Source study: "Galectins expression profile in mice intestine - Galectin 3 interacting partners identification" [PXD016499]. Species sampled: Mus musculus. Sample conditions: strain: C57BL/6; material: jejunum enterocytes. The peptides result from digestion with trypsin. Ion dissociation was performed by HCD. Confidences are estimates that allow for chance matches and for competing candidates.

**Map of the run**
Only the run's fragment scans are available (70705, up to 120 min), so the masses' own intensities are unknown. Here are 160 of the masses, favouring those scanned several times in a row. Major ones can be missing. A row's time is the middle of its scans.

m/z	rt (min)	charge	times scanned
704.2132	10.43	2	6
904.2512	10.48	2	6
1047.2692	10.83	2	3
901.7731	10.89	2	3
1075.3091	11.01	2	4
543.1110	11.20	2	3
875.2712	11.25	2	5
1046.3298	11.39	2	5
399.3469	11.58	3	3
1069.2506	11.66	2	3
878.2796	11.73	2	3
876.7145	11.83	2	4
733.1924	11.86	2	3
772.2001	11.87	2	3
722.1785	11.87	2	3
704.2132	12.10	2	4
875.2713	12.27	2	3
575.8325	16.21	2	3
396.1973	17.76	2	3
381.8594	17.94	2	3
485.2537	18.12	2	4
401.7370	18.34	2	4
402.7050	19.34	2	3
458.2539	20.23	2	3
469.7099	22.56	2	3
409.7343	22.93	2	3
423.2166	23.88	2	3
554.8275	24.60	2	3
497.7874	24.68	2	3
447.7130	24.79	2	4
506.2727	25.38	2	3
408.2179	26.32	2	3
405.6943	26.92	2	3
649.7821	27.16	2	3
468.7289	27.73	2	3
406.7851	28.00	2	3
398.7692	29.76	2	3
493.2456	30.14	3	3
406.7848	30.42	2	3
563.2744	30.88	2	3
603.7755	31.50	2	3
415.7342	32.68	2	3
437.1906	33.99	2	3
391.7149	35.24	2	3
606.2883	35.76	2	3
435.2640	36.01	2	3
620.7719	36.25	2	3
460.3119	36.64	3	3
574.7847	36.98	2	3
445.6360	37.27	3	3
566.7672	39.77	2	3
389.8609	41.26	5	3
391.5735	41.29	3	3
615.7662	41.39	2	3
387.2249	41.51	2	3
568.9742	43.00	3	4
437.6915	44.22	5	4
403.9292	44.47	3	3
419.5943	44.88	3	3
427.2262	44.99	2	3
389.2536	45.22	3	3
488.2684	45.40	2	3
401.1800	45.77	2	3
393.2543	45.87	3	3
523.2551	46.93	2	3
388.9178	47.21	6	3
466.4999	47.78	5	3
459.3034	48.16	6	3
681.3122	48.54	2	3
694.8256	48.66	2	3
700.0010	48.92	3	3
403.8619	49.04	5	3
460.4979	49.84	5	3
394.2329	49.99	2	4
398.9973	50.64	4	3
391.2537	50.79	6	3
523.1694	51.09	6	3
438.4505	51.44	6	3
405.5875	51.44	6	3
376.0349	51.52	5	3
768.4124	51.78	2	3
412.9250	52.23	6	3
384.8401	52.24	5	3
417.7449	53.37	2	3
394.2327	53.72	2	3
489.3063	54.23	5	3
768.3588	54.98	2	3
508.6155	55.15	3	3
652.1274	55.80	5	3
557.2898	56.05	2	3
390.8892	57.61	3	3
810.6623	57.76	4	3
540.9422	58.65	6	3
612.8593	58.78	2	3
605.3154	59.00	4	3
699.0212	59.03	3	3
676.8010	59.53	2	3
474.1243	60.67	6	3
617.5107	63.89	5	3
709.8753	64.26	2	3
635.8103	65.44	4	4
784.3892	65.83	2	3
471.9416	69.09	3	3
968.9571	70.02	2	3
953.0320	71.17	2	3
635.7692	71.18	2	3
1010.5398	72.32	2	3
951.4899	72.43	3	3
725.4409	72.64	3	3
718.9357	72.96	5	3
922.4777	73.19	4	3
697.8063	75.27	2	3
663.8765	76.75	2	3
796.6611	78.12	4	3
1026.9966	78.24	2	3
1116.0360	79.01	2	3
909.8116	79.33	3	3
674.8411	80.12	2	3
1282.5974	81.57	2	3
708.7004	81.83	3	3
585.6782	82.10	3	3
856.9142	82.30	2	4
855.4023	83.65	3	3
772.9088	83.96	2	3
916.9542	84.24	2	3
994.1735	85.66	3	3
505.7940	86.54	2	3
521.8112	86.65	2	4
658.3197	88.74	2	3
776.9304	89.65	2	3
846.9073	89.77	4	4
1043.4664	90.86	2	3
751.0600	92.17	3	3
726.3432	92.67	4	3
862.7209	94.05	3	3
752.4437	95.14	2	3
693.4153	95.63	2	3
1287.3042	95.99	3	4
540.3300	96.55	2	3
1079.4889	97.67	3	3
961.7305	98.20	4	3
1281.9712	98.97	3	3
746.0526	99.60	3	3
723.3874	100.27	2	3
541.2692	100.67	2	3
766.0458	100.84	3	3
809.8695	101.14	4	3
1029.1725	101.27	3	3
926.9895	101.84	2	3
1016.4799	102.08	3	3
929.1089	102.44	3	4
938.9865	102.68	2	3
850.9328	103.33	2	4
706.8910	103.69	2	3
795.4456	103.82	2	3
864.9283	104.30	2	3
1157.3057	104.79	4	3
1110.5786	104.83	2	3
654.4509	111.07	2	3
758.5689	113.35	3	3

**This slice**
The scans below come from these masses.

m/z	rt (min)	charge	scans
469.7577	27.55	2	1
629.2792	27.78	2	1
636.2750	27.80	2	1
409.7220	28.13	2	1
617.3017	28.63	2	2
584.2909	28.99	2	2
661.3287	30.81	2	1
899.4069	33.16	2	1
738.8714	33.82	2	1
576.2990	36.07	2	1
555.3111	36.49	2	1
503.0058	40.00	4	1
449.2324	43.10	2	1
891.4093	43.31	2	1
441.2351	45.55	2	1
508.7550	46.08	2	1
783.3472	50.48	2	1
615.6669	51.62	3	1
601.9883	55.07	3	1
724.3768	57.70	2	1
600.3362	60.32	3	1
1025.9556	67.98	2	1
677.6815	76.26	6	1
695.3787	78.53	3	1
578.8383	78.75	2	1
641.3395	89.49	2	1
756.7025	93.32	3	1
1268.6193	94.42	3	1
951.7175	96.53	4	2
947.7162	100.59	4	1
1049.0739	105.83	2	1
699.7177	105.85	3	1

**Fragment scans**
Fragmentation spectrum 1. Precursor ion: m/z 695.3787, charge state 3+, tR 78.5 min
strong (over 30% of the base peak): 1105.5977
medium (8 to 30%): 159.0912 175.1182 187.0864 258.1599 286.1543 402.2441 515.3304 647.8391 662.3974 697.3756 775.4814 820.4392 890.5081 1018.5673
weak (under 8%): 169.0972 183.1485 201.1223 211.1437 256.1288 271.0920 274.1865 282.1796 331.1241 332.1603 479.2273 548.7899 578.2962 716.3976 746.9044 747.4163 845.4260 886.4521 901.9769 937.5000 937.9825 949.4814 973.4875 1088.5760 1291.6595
Fragment matches: y1 +R = 175.1182 | y7 = 886.4521 | y9++ +PL = 548.7899 | y11++ +PT = 647.8391 | y12++ +V = 697.3756 | y13++ +V = 746.9044 | y14++ +F = 820.4392 | y15++ +Y = 901.9769 | y16++ +A = 937.5000 | b2 +LP = 211.1437 | b3 +A = 282.1796 | a2 = 183.1485
Sequence: LPAYFVVPTPLPEDDVRR
Chance of being right: 0.99
Likely interfering peptide: VWSQDLFLQVR/2 at m/z 695.88, with y2 = 274.1865 | b2 = 286.1543 | y3 = 402.2441 | y4 = 515.3304 | y5 = 662.3974 | y6 = 775.4814 | y7 = 890.5081 | y8 = 1018.5673 | y9 = 1105.5977

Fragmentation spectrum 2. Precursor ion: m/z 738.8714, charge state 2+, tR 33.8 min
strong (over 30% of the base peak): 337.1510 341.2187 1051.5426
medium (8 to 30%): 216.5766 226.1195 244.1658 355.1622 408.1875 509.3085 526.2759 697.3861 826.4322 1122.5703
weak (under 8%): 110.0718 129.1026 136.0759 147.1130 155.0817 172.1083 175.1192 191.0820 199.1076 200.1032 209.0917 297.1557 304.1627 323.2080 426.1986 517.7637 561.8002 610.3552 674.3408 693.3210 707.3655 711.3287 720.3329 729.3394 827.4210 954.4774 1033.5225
Fragment matches: y1 +K = 147.1130 | y2 +P = 244.1658 | y3 +P = 341.2187 | y5 +PA = 509.3085 | y6 +T = 610.3552 | y7 +S = 697.3861 | y8 +E = 826.4322 | y10 +PQ = 1051.5426 | y10++ = 526.2759 | y11 +A = 1122.5703 | y11++ = 561.8002 | y13++ +PQ = 674.3408 | b3 +EPQ = 355.1622 | b4 +A = 426.1986 | y1-H2O = 129.1026 | y3-H2O = 323.2080 | y10-H2O = 1033.5225 | y10-NH3++ = 517.7637 | b2-H2O = 209.0917 | b3-H2O = 337.1510 | b4-H2O = 408.1875 | a2 = 199.1076 | internal QA-CO = 172.1083 | internal QA = 200.1032 | internal PQ = 226.1195 | internal PQA = 297.1557
Sequence: EPQAPQESTPAPPK
Chance of being right: 0.99

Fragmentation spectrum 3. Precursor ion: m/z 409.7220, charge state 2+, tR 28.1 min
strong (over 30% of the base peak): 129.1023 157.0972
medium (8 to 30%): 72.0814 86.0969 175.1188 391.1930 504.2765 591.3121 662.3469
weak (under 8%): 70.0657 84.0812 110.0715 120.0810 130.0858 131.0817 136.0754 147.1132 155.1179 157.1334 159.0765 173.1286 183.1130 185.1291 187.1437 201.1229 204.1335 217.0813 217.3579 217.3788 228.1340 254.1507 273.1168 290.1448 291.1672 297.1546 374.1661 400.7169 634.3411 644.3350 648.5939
Fragment matches: y1 +R = 175.1188 | y2 +D = 290.1448 | y3 +T = 391.1930 | y4 +I = 504.2765 | y5 +S = 591.3121 | y6 +A = 662.3469 | b2 +GV = 157.0972 | b3 +A = 228.1340 | y2-NH3 = 273.1168 | y3-NH3 = 374.1661 | b4-H2O = 297.1546 | a2 = 129.1023 | parent-H2O++ = 400.7169 | internal AS-CO = 131.0817 | internal AS = 159.0765 | internal SI-CO = 173.1286 | internal SI-H2O = 183.1130 | internal SI = 201.1229 | internal TD = 217.0813 | V immonium = 72.0814 | L/I immonium = 86.0969
Sequence: GVASITDR
Chance of being right: 0.99

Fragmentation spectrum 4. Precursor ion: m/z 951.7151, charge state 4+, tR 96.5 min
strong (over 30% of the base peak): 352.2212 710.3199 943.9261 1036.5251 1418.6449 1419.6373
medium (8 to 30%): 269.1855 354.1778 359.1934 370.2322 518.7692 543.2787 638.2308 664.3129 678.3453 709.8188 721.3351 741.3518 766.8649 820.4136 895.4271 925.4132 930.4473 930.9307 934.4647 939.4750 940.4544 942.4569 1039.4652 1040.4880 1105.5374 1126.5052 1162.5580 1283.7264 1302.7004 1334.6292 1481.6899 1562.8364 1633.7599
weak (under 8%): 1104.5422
Fragment matches: y3 +PDK = 359.1934 | y5 +PS = 543.2787 | y9 = 939.4750 | y10 +P = 1036.5251 | y10++ = 518.7692 | y14 = 1481.6899 | y14++ = 741.3518 | b11 = 1302.7004 | b19++ = 1104.5422
Sequence: LVLNKNPVNYFAEVEQMAFDPSNM[Oxidation]PPGIEPSPDK
Chance of being right: 0.60

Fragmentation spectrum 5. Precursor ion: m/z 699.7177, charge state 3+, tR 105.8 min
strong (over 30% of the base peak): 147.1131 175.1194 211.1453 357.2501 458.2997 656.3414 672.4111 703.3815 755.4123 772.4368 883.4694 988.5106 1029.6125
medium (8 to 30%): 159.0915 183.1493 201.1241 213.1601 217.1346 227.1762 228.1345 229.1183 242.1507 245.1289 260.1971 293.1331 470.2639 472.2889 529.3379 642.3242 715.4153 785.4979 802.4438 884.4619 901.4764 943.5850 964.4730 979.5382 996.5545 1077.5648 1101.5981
Fragment matches: y1 +K = 147.1131 | y2 +L = 260.1971 | y3 +P = 357.2501 | y4 +T = 458.2997 | y5 +A = 529.3379 | y6 +W = 715.4153 | y7 +G = 772.4368 | y8 +E = 901.4764 | y9 +S = 988.5106 | y10 +L = 1101.5981 | b2 +LD = 229.1183 | b4 +LQ = 470.2639 | b5 +W = 656.3414 | b6 +V = 755.4123 | b7 +Q = 883.4694 | b8 +I = 996.5545 | y8-NH3 = 884.4619 | a2 = 201.1241 | internal PL-CO = 183.1493 | internal PL = 211.1453 | internal IL = 227.1762 | internal VQ = 228.1345 | internal LQ = 242.1507 | W immonium = 159.0915
Sequence: LDLQWVQILSEGWATPLK
Chance of being right: 0.99

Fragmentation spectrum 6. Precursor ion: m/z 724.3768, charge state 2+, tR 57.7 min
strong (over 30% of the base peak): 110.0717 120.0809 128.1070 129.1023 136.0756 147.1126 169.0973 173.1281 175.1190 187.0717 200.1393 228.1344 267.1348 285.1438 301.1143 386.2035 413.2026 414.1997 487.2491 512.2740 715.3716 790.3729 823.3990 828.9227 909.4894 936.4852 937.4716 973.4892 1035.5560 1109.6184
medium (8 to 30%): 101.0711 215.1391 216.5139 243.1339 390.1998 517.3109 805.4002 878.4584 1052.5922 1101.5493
Fragment matches: y1 +K = 147.1126 | y3 +EN = 390.1998 | y7 = 823.3990 | y8 +L = 936.4852 | y9 +V = 1035.5560 | b2 +[Acetyl]-LE = 285.1438 | b3 +Q = 413.2026 | b4 +V = 512.2740 | y1-H2O = 129.1023 | y7-H2O = 805.4002 | b2-H2O = 267.1348 | a1 = 128.1070 | parent-H2O++ = 715.3716 | Q immonium = 101.0711
Sequence: [Acetyl]-LEQVLSSMKENK
Chance of being right: 0.70

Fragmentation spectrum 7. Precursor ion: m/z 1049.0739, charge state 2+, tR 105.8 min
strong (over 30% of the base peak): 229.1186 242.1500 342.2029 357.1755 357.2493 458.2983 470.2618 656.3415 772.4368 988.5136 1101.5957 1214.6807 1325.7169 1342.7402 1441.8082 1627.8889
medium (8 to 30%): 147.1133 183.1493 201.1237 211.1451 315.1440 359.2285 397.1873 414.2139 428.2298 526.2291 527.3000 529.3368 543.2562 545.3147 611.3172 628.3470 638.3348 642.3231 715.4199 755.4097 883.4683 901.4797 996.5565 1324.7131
The same neutral mass as scan 5, at another charge and at about the same time. Shared peaks include that scan's y3, y4, y5, y6, y7, y8, y9 and y10.
Fragment matches: y1 +K = 147.1133 | y3 +PL = 357.2493 | y4 +T = 458.2983 | y5 +A = 529.3368 | y6 +W = 715.4199 | y7 +G = 772.4368 | y8 +E = 901.4797 | y9 +S = 988.5136 | y10 +L = 1101.5957 | y11 +I = 1214.6807 | y12 +Q = 1342.7402 | y13 +V = 1441.8082 | y14 +W = 1627.8889 | b2 +LD = 229.1186 | b3 +L = 342.2029 | b4 +Q = 470.2618 | b5 +W = 656.3415 | b6 +V = 755.4097 | b7 +Q = 883.4683 | b8 +I = 996.5565 | b11 +LSE = 1325.7169 | b5-H2O = 638.3348 | a2 = 201.1237 | a5 = 628.3470 | internal PL-CO = 183.1493 | internal PL = 211.1451 | internal LQ = 242.1500 | internal QW = 315.1440 | internal DLQ = 357.1755 | internal QWV = 414.2139 | internal LQW = 428.2298 | internal LQWV = 527.3000 | internal DLQW = 543.2562
Sequence: LDLQWVQILSEGWATPLK
Chance of being right: 0.99

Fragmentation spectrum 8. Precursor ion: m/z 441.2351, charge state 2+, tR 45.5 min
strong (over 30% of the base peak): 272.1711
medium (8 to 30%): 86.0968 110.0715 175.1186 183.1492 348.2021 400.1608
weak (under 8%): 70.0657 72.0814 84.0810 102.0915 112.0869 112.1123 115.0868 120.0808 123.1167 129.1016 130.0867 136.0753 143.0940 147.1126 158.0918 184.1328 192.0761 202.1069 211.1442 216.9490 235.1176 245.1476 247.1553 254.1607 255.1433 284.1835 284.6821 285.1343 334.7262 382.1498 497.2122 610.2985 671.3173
Fragment matches: y1 +R = 175.1186 | y2 +P = 272.1711 | y5 +HFD = 671.3173 | b2 +[Delta:H(2)C(2)]-LA = 211.1442 | b3 +H = 348.2021 | b5 +FD = 610.2985 | y1-NH3 = 158.0918 | y2-H2O = 254.1607 | y2-NH3 = 255.1433 | a1 = 112.1123 | a2 = 183.1492 | internal HF = 285.1343 | internal HFD = 400.1608 | internal HFDP = 497.2122 | P immonium = 70.0657 | L/I immonium = 86.0968 | H immonium = 110.0715 | R-NH3 immonium = 112.0869 | F immonium = 120.0808
Sequence: [Delta:H(2)C(2)]-LAHFDPR
Chance of being right: 0.85

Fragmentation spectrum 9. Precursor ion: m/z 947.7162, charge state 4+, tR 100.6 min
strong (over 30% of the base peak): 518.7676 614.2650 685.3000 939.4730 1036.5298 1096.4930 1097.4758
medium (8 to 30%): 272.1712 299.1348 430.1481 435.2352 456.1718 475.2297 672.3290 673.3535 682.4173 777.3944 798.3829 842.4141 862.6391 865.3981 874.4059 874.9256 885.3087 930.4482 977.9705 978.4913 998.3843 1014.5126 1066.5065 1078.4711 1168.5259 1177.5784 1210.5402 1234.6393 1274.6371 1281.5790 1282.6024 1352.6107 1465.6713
Fragment matches: y6 = 672.3290 | y8 +GI = 842.4141 | y9 +P = 939.4730 | y10 +P = 1036.5298 | y10++ = 518.7676 | y14 = 1465.6713 | b6 = 682.4173 | internal PSN = 299.1348
Sequence: LVLNKNPVNYFAEVEQMAFDPSNMPPGIEPSPDK
Chance of being right: 0.60

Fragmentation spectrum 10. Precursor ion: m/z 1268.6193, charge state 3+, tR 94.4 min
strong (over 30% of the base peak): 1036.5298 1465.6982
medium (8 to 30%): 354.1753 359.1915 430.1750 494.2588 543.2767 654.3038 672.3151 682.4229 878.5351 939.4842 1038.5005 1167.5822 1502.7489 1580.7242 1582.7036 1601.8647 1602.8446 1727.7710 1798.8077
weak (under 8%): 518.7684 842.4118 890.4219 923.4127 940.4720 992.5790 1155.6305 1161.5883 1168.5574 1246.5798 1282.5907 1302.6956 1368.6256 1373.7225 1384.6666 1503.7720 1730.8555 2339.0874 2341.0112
Fragment matches: y3 +PDK = 359.1915 | y5 +PS = 543.2767 | y6 +E = 672.3151 | y8 +GI = 842.4118 | y9 +P = 939.4842 | y10 +P = 1036.5298 | y10++ = 518.7684 | y11 +M = 1167.5822 | y13 +SN = 1368.6256 | y14 +P = 1465.6982 | y15 +D = 1580.7242 | y16 +F = 1727.7710 | y17 +A = 1798.8077 | b6 = 682.4229 | b8 +PV = 878.5351 | b9 +N = 992.5790 | b10 +Y = 1155.6305 | b11 +F = 1302.6956 | b14 +AEV = 1601.8647 | b24++ = 1384.6666 | y6-H2O = 654.3038 | internal PSNM = 430.1750 | internal PPGIE = 494.2588
Sequence: LVLNKNPVNYFAEVEQM[Oxidation]AFDPSNMPPGIEPSPDK
Chance of being right: 0.99

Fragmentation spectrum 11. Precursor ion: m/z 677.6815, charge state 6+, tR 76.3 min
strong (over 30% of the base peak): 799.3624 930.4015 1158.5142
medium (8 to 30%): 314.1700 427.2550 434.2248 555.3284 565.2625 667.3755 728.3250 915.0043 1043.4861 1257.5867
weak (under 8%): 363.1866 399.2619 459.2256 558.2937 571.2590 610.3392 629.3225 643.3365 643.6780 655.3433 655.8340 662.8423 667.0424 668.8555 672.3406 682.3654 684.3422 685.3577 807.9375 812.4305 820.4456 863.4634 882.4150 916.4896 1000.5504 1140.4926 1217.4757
Fragment matches: y13++ = 807.9375 | y15++ +TI = 915.0043 | y15+++ = 610.3392 | y17+++ +GI = 667.0424 | b5 = 571.2590 | b6 +I = 684.3422 | b12++ = 685.3577 | b8-H2O = 882.4150 | y17+++ 13C = 667.3755
Sequence: FAHTNIESLVKEYDDNGEGITIFRPLHLANKFEDK
Chance of being right: 0.60

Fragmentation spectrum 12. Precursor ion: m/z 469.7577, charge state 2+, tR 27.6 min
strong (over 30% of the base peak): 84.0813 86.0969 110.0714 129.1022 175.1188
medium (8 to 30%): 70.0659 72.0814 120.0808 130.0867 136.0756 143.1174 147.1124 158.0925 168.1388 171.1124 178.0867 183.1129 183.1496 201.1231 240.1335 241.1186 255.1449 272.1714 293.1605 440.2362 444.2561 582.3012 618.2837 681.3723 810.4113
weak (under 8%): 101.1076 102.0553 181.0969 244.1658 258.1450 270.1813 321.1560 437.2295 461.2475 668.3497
Fragment matches: y1 +R = 175.1188 | y2 +P = 272.1714 | y4 +FY = 582.3012 | y5 +V = 681.3723 | y6 +E = 810.4113 | b2 +KE = 258.1450 | y1-NH3 = 158.0925 | y2-NH3 = 255.1449 | b2-H2O = 240.1335 | b2-NH3 = 241.1186 | a1 = 101.1076 | parent-NH3++ = 461.2475 | P immonium = 70.0659 | V immonium = 72.0814 | K-NH3 immonium = 84.0813 | E immonium = 102.0553 | F immonium = 120.0808 | Y immonium = 136.0756
Sequence: KEVFYPR
Chance of being right: 0.99

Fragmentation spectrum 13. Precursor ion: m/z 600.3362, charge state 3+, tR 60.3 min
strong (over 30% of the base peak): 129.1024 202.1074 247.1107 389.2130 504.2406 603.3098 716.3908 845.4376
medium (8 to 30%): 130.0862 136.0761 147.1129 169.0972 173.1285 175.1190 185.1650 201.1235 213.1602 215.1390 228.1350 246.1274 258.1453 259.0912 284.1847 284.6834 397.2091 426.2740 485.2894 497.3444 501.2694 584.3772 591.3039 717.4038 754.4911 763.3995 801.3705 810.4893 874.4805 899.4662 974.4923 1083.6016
Fragment matches: y1 +K = 147.1129 | y4 +GNA = 389.2130 | y5 +D = 504.2406 | y6 +V = 603.3098 | y7 +I = 716.3908 | y8 +E = 845.4376 | b5 = 497.3444 | b6 +S = 584.3772 | b11 = 1083.6016 | y1-NH3 = 130.0862 | y2-NH3 = 201.1235 | a2 = 129.1024 | internal LV-CO = 185.1650 | internal LV = 213.1602 | internal SIG = 258.1453 | internal EE = 259.0912
Sequence: GVKLVSIGAEEIVDGNAK
Chance of being right: 0.99

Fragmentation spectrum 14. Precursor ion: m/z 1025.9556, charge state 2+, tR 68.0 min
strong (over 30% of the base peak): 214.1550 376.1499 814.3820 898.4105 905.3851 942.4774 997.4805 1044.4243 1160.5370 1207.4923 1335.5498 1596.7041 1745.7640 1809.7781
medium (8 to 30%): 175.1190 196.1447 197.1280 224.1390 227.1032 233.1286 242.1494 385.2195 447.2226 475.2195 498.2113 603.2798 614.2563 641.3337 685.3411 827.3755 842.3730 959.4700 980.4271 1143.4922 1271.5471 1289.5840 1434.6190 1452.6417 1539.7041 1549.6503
Fragment matches: y1 +R = 175.1190 | y4 +YM[Oxidation]E = 614.2563 | y6 +ID = 842.3730 | y8 +SD = 1044.4243 | y9 +Y = 1207.4923 | y10 +Q = 1335.5498 | y11 +V = 1434.6190 | y12 +D = 1549.6503 | y14++ +PY = 905.3851 | b2 +QI = 242.1494 | y8-CH4SO = 980.4271 | y9-CH4SO = 1143.4922 | y10-CH4SO = 1271.5471 | y14-CH4SO = 1745.7640 | b2-H2O = 224.1390 | a2 = 214.1550 | internal PYD = 376.1499 | internal PYDV = 475.2195 | internal PYDVQ = 603.2798
Sequence: QIPYDVQYSDIDYM[Oxidation]ER
Chance of being right: 0.99

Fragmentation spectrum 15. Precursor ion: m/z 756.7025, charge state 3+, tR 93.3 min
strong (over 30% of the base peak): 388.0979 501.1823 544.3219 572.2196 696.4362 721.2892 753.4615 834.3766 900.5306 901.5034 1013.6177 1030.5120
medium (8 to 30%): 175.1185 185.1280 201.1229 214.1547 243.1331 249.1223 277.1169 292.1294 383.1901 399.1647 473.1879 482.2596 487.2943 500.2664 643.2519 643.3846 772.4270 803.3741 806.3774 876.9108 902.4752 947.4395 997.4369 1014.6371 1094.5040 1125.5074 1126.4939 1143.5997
Fragment matches: y1 +R = 175.1185 | y4 +QAI = 487.2943 | y5 +G = 544.3219 | y6 +V = 643.3846 | y7 +E = 772.4270 | y9 +EE = 1030.5120 | y10 +I = 1143.5997 | b6 = 721.2892 | b7 +L = 834.3766 | b8 +Y = 997.4369 | b9 +Q = 1125.5074 | a7 = 806.3774
Sequence: HFDSAYLYQIEEEVGQAIR
Chance of being right: 0.99
Likely interfering peptide: ALDTVLFGPPLLTR/2 at m/z 756.94, with b2 = 185.1280 | b5 = 500.2664 | y6 = 696.4362 | y7 = 753.4615 | y8 = 900.5306

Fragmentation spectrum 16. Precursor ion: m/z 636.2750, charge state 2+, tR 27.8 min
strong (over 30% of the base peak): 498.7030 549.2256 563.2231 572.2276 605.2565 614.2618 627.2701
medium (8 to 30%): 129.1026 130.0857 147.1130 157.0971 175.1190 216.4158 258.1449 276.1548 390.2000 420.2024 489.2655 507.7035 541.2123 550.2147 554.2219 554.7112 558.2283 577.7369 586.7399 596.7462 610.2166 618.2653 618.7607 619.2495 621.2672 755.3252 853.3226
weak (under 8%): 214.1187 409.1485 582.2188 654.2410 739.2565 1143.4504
Fragment matches: y1 +K = 147.1130 | y2 +E = 276.1548 | y3 +N = 390.2000 | y4 +V = 489.2655 | y10++ = 558.2283 | y11++ +G = 586.7399 | b2 +VG = 157.0971 | b3 +G = 214.1187 | b7 = 654.2410 | y1-NH3 = 130.0857 | y2-H2O = 258.1449 | y7-NH3 = 853.3226 | y10-H2O++ = 549.2256 | y11-H2O++ = 577.7369 | a2 = 129.1026 | parent-H2O++ = 627.2701
Sequence: VGGTSDVEVNEK with a calcium ion in place of two protons (+37.947 Da) (unlocalised)
Chance of being right: 0.90

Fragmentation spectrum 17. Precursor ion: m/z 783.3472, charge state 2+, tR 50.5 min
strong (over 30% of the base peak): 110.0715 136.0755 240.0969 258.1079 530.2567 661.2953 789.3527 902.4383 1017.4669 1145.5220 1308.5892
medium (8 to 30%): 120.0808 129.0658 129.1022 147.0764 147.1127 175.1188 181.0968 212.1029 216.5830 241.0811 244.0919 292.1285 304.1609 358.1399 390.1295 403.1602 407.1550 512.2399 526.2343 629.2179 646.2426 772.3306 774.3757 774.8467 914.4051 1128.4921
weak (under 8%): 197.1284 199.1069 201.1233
Fragment matches: y1 +R = 175.1188 | y2 +E = 304.1609 | y4 +PE = 530.2567 | y5 +M = 661.2953 | y6 +Q = 789.3527 | y7 +L = 902.4383 | y8 +D = 1017.4669 | y9 +Q = 1145.5220 | y10 +Y = 1308.5892 | b2 +EQ = 258.1079 | y4-H2O = 512.2399 | y6-NH3 = 772.3306 | y9-NH3 = 1128.4921 | b2-H2O = 240.0969 | b2-NH3 = 241.0811 | b3-H2O = 403.1602 | b5-H2O = 646.2426 | internal QD = 244.0919 | internal QY = 292.1285 | internal MPE = 358.1399 | internal YQD = 407.1550 | Y immonium = 136.0755
Sequence: EQYQDLQMPEER
Chance of being right: 0.99

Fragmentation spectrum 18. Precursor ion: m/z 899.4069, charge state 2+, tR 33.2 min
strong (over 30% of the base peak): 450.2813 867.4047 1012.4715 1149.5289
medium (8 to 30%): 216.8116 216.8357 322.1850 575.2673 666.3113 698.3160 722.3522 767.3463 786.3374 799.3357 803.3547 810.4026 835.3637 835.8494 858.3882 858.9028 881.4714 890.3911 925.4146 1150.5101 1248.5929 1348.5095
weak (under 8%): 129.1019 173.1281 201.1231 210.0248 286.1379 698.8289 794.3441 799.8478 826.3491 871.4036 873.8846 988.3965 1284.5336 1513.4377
Fragment matches: y3 +FRK = 450.2813 | y7 = 810.4026 | y8 +D = 925.4146 | y9 +S = 1012.4715 | y10 +H = 1149.5289 | y10++ = 575.2673 | y11 +V = 1248.5929 | y12++ +M[Oxidation] = 698.3160 | y14++ +SD = 799.3357 | b2 +SL = 201.1231 | b7 = 786.3374 | b9 +SD = 988.3965 | b13 = 1348.5095 | b15++ +FR = 826.3491 | y1-H2O = 129.1019 | y14-CH4SO++ = 767.3463 | b13-CH4SO = 1284.5336 | a2 = 173.1281 | parent-CH4SO++ = 867.4047 | parent-H2O++ = 890.3911
Sequence: SLSDM[Oxidation]VHSDTSGDFRK
Chance of being right: 0.99

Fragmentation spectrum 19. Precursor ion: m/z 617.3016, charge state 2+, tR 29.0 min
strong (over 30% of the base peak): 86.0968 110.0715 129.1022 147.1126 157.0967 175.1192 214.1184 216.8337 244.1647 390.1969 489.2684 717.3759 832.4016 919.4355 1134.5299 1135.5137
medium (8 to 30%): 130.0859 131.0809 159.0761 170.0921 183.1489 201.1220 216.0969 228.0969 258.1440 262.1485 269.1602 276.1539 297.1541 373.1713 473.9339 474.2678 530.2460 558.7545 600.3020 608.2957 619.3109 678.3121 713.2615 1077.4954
Relative to scan 16, this peptide measures about 37.95 Da lighter. Shared peaks include scan 16's b2, b3, y1, y2, y3 and y4.
Fragment matches: y1 +K = 147.1126 | y2 +E = 276.1539 | y3 +N = 390.1969 | y4 +V = 489.2684 | y6 +VE = 717.3759 | y7 +D = 832.4016 | y8 +S = 919.4355 | y10 +GT = 1077.4954 | y11 +G = 1134.5299 | b2 +VG = 157.0967 | b3 +G = 214.1184 | y1-NH3 = 130.0859 | y2-H2O = 258.1440 | y3-NH3 = 373.1713 | y5-H2O = 600.3020 | y10-H2O++ = 530.2460 | y11-H2O++ = 558.7545 | b4-H2O = 297.1541 | a2 = 129.1022 | parent-H2O++ = 608.2957 | internal GT-CO = 131.0809 | internal GT = 159.0761 | internal GGT = 216.0969
Sequence: VGGTSDVEVNEK
Chance of being right: 0.99

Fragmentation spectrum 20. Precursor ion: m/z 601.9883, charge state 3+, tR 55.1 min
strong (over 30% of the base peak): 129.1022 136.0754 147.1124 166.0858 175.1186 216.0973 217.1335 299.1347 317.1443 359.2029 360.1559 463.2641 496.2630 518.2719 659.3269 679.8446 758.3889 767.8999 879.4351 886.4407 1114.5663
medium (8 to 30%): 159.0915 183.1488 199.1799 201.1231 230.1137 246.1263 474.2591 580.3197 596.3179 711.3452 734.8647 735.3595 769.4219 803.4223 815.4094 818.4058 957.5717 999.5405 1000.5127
Fragment matches: y1 +R = 175.1186 | y5 = 711.3452 | y7 +PA = 879.4351 | y8++ +R = 518.2719 | y13++ = 767.8999 | y14++ +A = 803.4223 | b7 = 769.4219 | b8++ +R = 463.2641 | y4-NH3++ = 299.1347 | parent-NH3+++ = 596.3179 | internal ASA = 230.1137 | Y immonium = 136.0754
Sequence: [Acetyl]-RASALIDRPAPYFER
Chance of being right: 0.35

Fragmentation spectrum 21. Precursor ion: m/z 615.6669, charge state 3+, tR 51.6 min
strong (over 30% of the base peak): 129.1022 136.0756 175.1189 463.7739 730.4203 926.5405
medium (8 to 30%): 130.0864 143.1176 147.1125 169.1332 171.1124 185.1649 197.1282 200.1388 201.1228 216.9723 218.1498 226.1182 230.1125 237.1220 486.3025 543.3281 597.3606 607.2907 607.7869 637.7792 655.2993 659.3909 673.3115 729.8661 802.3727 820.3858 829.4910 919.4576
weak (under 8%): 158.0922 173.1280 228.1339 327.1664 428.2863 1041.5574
Fragment matches: y1 +R = 175.1189 | y5 = 659.3909 | y6 +A = 730.4203 | y7 +V = 829.4910 | y8 +P = 926.5405 | y8++ = 463.7739 | b3 +TPQ = 327.1664 | b7 = 673.3115 | b8 +F = 820.3858 | b9 +V = 919.4576 | y1-NH3 = 158.0922 | y3-NH3++ = 200.1388 | b7-H2O = 655.2993 | b8-H2O = 802.3727 | a2 = 171.1124 | internal VP-CO = 169.1332 | internal VP = 197.1282 | internal PQ = 226.1182 | internal QT = 230.1125
Sequence: TPQTSGTFVPVANELKR
Chance of being right: 0.98

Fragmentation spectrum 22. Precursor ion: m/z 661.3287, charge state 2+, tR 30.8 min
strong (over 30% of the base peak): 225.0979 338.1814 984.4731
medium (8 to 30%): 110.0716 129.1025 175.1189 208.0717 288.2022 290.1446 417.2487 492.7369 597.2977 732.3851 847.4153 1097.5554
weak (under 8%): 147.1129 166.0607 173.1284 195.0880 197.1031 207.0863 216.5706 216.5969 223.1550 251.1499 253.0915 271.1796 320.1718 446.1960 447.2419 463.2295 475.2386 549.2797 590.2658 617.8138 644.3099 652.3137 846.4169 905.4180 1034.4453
Fragment matches: y1 +R = 175.1189 | y2 +L = 288.2022 | y3 +E = 417.2487 | y6 +SLD = 732.3851 | y7 +D = 847.4153 | y8 +H = 984.4731 | y8++ = 492.7369 | y9 +I = 1097.5554 | y9++ = 549.2797 | y10++ +H = 617.8138 | b2 +SH = 225.0979 | b3 +I = 338.1814 | b4 +H = 475.2386 | b5 +D = 590.2658 | b8 +SLD = 905.4180 | b9 +E = 1034.4453 | y2-NH3 = 271.1796 | b2-H2O = 207.0863 | b3-H2O = 320.1718 | a2 = 197.1031 | a4 = 447.2419 | parent-H2O++ = 652.3137 | internal HI-CO = 223.1550 | internal HI = 251.1499 | internal HD = 253.0915 | H immonium = 110.0716
Sequence: SHIHDSLDELR
Chance of being right: 0.99

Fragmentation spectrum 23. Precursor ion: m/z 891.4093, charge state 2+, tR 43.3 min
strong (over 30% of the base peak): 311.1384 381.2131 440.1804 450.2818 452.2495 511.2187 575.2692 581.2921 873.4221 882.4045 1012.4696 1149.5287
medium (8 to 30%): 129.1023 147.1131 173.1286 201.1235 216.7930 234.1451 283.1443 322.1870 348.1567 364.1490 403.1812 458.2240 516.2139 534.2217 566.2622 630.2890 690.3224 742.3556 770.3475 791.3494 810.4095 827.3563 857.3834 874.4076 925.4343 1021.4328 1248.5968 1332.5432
Compared with scan 18, the neutral mass is about 16.00 Da lighter. The peaks in common include that scan's b2, y3, y7, y8, y9, y10, y10++ and y11. Moved by the same mass, divided by the ion's charge: scan 18's b7 to 770.3475, b13 to 1332.5432, y12++ to 690.3224, y14++ to 791.3494.
Fragment matches: y1 +K = 147.1131 | y3 +FR = 450.2818 | y7 = 810.4095 | y8 +D = 925.4343 | y9 +S = 1012.4696 | y10 +H = 1149.5287 | y10++ = 575.2692 | y11 +V = 1248.5968 | y12++ +M = 690.3224 | y14++ +SD = 791.3494 | b2 +SL = 201.1235 | b4 +SD = 403.1812 | b5 +M = 534.2217 | b7 +VH = 770.3475 | b8 +S = 857.3834 | b13 = 1332.5432 | y1-H2O = 129.1023 | y10-H2O++ = 566.2622 | b5-H2O = 516.2139 | a2 = 173.1286 | a7 = 742.3556 | parent-H2O++ = 882.4045
Sequence: SLSDMVHSDTSGDFRK
Chance of being right: 0.99

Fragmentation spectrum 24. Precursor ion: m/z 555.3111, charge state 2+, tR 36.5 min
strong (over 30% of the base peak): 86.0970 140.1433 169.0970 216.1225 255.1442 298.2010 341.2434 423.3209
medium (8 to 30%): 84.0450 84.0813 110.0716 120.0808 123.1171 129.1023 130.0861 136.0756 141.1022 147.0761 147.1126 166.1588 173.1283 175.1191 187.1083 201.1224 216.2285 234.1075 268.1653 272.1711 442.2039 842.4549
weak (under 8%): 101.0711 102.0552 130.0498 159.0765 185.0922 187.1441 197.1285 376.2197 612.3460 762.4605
Fragment matches: y1 +K = 147.1126 | y5 = 612.3460 | y7 +MV = 842.4549 | b2 +[Delta:H(2)C(2)]-AA = 169.0970 | b3 +V = 268.1653 | y1-H2O = 129.1023 | y1-NH3 = 130.0861 | a2 = 141.1022 | Q-NH3 immonium = 84.0450 | K-NH3 immonium = 84.0813 | L/I immonium = 86.0970 | Q immonium = 101.0711 | H immonium = 110.0716
Sequence: [Delta:H(2)C(2)]-AAVMVHQLSK
Chance of being right: 0.30

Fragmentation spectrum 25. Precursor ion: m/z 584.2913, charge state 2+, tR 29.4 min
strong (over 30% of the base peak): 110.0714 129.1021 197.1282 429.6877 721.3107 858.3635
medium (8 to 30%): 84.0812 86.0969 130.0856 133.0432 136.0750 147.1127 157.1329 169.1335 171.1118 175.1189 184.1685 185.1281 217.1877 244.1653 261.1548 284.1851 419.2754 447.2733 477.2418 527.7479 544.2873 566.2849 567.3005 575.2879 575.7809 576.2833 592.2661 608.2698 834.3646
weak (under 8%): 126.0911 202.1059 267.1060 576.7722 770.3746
Fragment matches: y1 +R = 175.1189 | y4 +STN = 477.2418 | y5 +D = 592.2661 | y6 +E = 721.3107 | y7 +H = 858.3635 | y7++ = 429.6877 | b2 +[Delta:H(2)C(2)]-LG = 197.1282 | b4 +IH = 447.2733 | a2 = 169.1335 | a4 = 419.2754 | parent-H2O++ = 575.2879 | parent-NH3++ = 575.7809 | internal GI = 171.1118 | internal HE = 267.1060 | L/I immonium = 86.0969 | H immonium = 110.0714 | parent-NH3++ 13C = 576.2833
Sequence: [Delta:H(2)C(2)]-LGIHEDSTNR
Chance of being right: 0.65

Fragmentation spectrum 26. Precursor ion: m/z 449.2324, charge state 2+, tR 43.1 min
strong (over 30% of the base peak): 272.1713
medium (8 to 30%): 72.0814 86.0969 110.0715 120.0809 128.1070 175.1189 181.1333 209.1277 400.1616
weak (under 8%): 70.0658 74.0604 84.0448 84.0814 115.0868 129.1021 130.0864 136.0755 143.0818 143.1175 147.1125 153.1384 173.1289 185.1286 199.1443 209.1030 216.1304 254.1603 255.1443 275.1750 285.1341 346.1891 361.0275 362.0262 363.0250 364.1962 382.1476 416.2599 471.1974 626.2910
Compared with scan 8, the neutral mass is about 15.99 Da heavier. Shared peaks include that scan's y1 and y2. Shifted by that mass: that scan's b3 to 364.1962, b5 to 626.2910.
Fragment matches: y1 +R = 175.1189 | y2 +P = 272.1713 | b3 +[Acetyl]-LAH = 364.1962 | b5 +FD = 626.2910 | y2-H2O = 254.1603 | y2-NH3 = 255.1443 | b2-H2O = 209.1277 | b3-H2O = 346.1891 | a1 = 128.1070 | a2 = 199.1443 | internal AH = 209.1030 | internal HF = 285.1341 | internal HFD = 400.1616 | internal AHFD = 471.1974 | P immonium = 70.0658 | L/I immonium = 86.0969 | H immonium = 110.0715 | F immonium = 120.0809
Sequence: [Acetyl]-LAHFDPR
Chance of being right: 0.55

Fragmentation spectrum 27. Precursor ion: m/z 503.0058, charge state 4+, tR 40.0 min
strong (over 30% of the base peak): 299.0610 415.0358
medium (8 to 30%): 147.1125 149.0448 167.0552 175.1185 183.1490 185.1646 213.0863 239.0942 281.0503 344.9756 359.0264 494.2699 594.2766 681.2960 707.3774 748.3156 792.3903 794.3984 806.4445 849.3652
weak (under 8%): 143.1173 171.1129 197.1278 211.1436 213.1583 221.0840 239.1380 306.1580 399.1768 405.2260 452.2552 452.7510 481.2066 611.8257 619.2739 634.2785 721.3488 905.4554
Fragment matches: y1 +K = 147.1125 | y11++ = 611.8257 | b3 +HNF = 399.1768
Sequence: HNFM[Oxidation]QLERPGGLDTLHK
Chance of being right: 0.60

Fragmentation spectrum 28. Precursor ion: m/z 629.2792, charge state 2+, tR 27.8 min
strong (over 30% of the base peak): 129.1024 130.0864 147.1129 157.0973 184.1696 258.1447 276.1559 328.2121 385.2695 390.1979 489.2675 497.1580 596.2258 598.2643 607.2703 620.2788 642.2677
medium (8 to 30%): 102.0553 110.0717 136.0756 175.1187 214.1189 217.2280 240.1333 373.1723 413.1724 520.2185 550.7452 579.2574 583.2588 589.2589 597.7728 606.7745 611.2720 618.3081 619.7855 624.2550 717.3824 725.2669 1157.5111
Compared with scan 19, the neutral mass is about 23.96 Da heavier. The peaks in common include scan 19's b2, b3, y1, y2, y3, y4 and y6.
Fragment matches: y1 +K = 147.1129 | y2 +E = 276.1559 | y3 +N = 390.1979 | y4 +V = 489.2675 | y5 +E = 618.3081 | y6 +V = 717.3824 | b2 +VG = 157.0973 | b3 +G = 214.1189 | y1-NH3 = 130.0864 | y2-H2O = 258.1447 | y3-NH3 = 373.1723 | a2 = 129.1024 | parent-H2O++ = 620.2788 | E immonium = 102.0553
Sequence: VGGTSDVEVNEK plus an aluminium ion in place of three protons (+23.958 Da), site not determined
Chance of being right: 0.90

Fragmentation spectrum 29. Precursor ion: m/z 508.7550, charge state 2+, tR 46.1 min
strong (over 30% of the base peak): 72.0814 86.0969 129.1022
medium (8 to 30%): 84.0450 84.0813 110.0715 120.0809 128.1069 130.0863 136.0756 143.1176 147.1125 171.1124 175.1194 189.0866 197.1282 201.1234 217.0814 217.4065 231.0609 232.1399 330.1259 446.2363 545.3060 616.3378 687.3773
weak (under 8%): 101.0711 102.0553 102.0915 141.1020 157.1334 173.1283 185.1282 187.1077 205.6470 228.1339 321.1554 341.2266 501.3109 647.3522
Fragment matches: y1 +R = 175.1194 | y2 +G = 232.1399 | y4 +VD = 446.2363 | y5 +V = 545.3060 | y6 +A = 616.3378 | y7 +A = 687.3773 | b2 +DD = 231.0609 | b3 +V = 330.1259 | V immonium = 72.0814
Sequence: DDVAAVVDGR
Chance of being right: 0.99

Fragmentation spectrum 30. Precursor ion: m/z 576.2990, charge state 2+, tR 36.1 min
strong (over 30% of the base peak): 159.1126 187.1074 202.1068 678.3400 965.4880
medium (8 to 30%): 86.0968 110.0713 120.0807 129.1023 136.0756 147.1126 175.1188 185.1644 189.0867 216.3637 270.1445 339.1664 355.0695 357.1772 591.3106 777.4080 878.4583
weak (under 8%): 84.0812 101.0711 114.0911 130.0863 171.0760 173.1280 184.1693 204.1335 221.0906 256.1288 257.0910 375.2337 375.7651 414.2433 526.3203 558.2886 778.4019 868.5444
Fragment matches: y1 +R = 175.1188 | y3 +LS = 375.2337 | y5 +SE = 591.3106 | y6 +S = 678.3400 | y7 +V = 777.4080 | y8 +T = 878.4583 | y9 +S = 965.4880 | b2 +SV = 187.1074 | b3-H2O = 256.1288 | b4-H2O = 357.1772 | a2 = 159.1126 | internal ST-H2O = 171.0760 | internal ST = 189.0867 | L/I immonium = 86.0968
Sequence: SVSTVSSELSR
Chance of being right: 0.99

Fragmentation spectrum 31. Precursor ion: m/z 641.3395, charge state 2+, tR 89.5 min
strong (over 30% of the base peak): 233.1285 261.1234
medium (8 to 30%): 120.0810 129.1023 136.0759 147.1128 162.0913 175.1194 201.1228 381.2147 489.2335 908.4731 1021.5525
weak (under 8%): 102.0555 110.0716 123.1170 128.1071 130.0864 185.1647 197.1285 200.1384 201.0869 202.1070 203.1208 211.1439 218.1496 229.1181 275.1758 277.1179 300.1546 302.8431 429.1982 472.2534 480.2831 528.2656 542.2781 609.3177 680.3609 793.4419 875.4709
Fragment matches: y1 +K = 147.1128 | y2 +A = 218.1496 | y3 +Y = 381.2147 | y4 +V = 480.2831 | y5 +E = 609.3177 | y6 +A = 680.3609 | y7 +L = 793.4419 | y8 +D = 908.4731 | y9 +I = 1021.5525 | b2 +[Delta:H(2)C(2)]-AY = 261.1234 | b4 +ID = 489.2335 | y1-H2O = 129.1023 | y1-NH3 = 130.0864 | y2-H2O = 200.1384 | y2-NH3 = 201.1228 | a2 = 233.1285 | internal AE = 201.0869 | internal ID = 229.1181 | internal DLA = 300.1546 | internal DLAE = 429.1982 | E immonium = 102.0555 | Y immonium = 136.0759
Sequence: [Delta:H(2)C(2)]-AYIDLAEVYAK
Chance of being right: 0.85

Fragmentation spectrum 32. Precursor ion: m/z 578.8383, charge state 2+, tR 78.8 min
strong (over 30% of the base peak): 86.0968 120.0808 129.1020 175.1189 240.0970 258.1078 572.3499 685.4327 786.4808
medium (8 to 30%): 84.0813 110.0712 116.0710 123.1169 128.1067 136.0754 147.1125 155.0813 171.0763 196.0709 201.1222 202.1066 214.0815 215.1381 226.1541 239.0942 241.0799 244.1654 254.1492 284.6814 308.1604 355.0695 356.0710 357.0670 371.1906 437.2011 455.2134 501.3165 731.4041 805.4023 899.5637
Fragment matches: y1 +R = 175.1189 | y4 +NVI = 501.3165 | y5 +A = 572.3499 | y6 +L = 685.4327 | y7 +T = 786.4808 | y8 +I = 899.5637 | b2 +[Acetyl]-TN = 258.1078 | b3 +I = 371.1906 | b2-H2O = 240.0970 | b2-NH3 = 241.0799 | b4-NH3 = 455.2134 | a1 = 116.0710 | internal IT = 215.1381 | L/I immonium = 86.0968
Sequence: [Acetyl]-TNITLANVIR
Chance of being right: 0.85

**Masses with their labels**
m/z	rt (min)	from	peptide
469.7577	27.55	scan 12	KEVFYPR
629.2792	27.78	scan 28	VGGTSDVEVNEK, carrying an aluminium ion in place of three protons (+23.958 Da) at an undetermined site
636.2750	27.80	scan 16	VGGTSDVEVNEK with a calcium ion in place of two protons (+37.947 Da) (unlocalised)
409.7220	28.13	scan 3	GVASITDR
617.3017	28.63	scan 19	VGGTSDVEVNEK
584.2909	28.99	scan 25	[Delta:H(2)C(2)]-LGIHEDSTNR (uncertain)
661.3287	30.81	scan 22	SHIHDSLDELR
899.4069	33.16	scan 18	SLSDM[Oxidation]VHSDTSGDFRK
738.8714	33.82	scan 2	EPQAPQESTPAPPK
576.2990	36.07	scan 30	SVSTVSSELSR
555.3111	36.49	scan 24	[Delta:H(2)C(2)]-AAVMVHQLSK (only a guess)
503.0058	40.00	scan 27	HNFM[Oxidation]QLERPGGLDTLHK (uncertain)
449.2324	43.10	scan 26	[Acetyl]-LAHFDPR (uncertain)
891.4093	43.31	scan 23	SLSDMVHSDTSGDFRK
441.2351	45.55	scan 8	[Delta:H(2)C(2)]-LAHFDPR
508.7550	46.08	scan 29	DDVAAVVDGR
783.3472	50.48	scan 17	EQYQDLQMPEER
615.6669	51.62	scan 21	TPQTSGTFVPVANELKR
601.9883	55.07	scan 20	[Acetyl]-RASALIDRPAPYFER (only a guess)
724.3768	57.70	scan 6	[Acetyl]-LEQVLSSMKENK (uncertain)
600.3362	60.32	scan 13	GVKLVSIGAEEIVDGNAK
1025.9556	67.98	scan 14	QIPYDVQYSDIDYM[Oxidation]ER
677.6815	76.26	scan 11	FAHTNIESLVKEYDDNGEGITIFRPLHLANKFEDK (uncertain)
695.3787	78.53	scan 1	LPAYFVVPTPLPEDDVRR
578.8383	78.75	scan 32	[Acetyl]-TNITLANVIR
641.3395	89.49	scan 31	[Delta:H(2)C(2)]-AYIDLAEVYAK
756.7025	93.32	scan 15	HFDSAYLYQIEEEVGQAIR
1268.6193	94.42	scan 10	LVLNKNPVNYFAEVEQM[Oxidation]AFDPSNMPPGIEPSPDK
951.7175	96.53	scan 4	LVLNKNPVNYFAEVEQMAFDPSNM[Oxidation]PPGIEPSPDK (uncertain)
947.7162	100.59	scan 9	LVLNKNPVNYFAEVEQMAFDPSNMPPGIEPSPDK (uncertain)
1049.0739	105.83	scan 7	LDLQWVQILSEGWATPLK
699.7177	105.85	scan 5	LDLQWVQILSEGWATPLK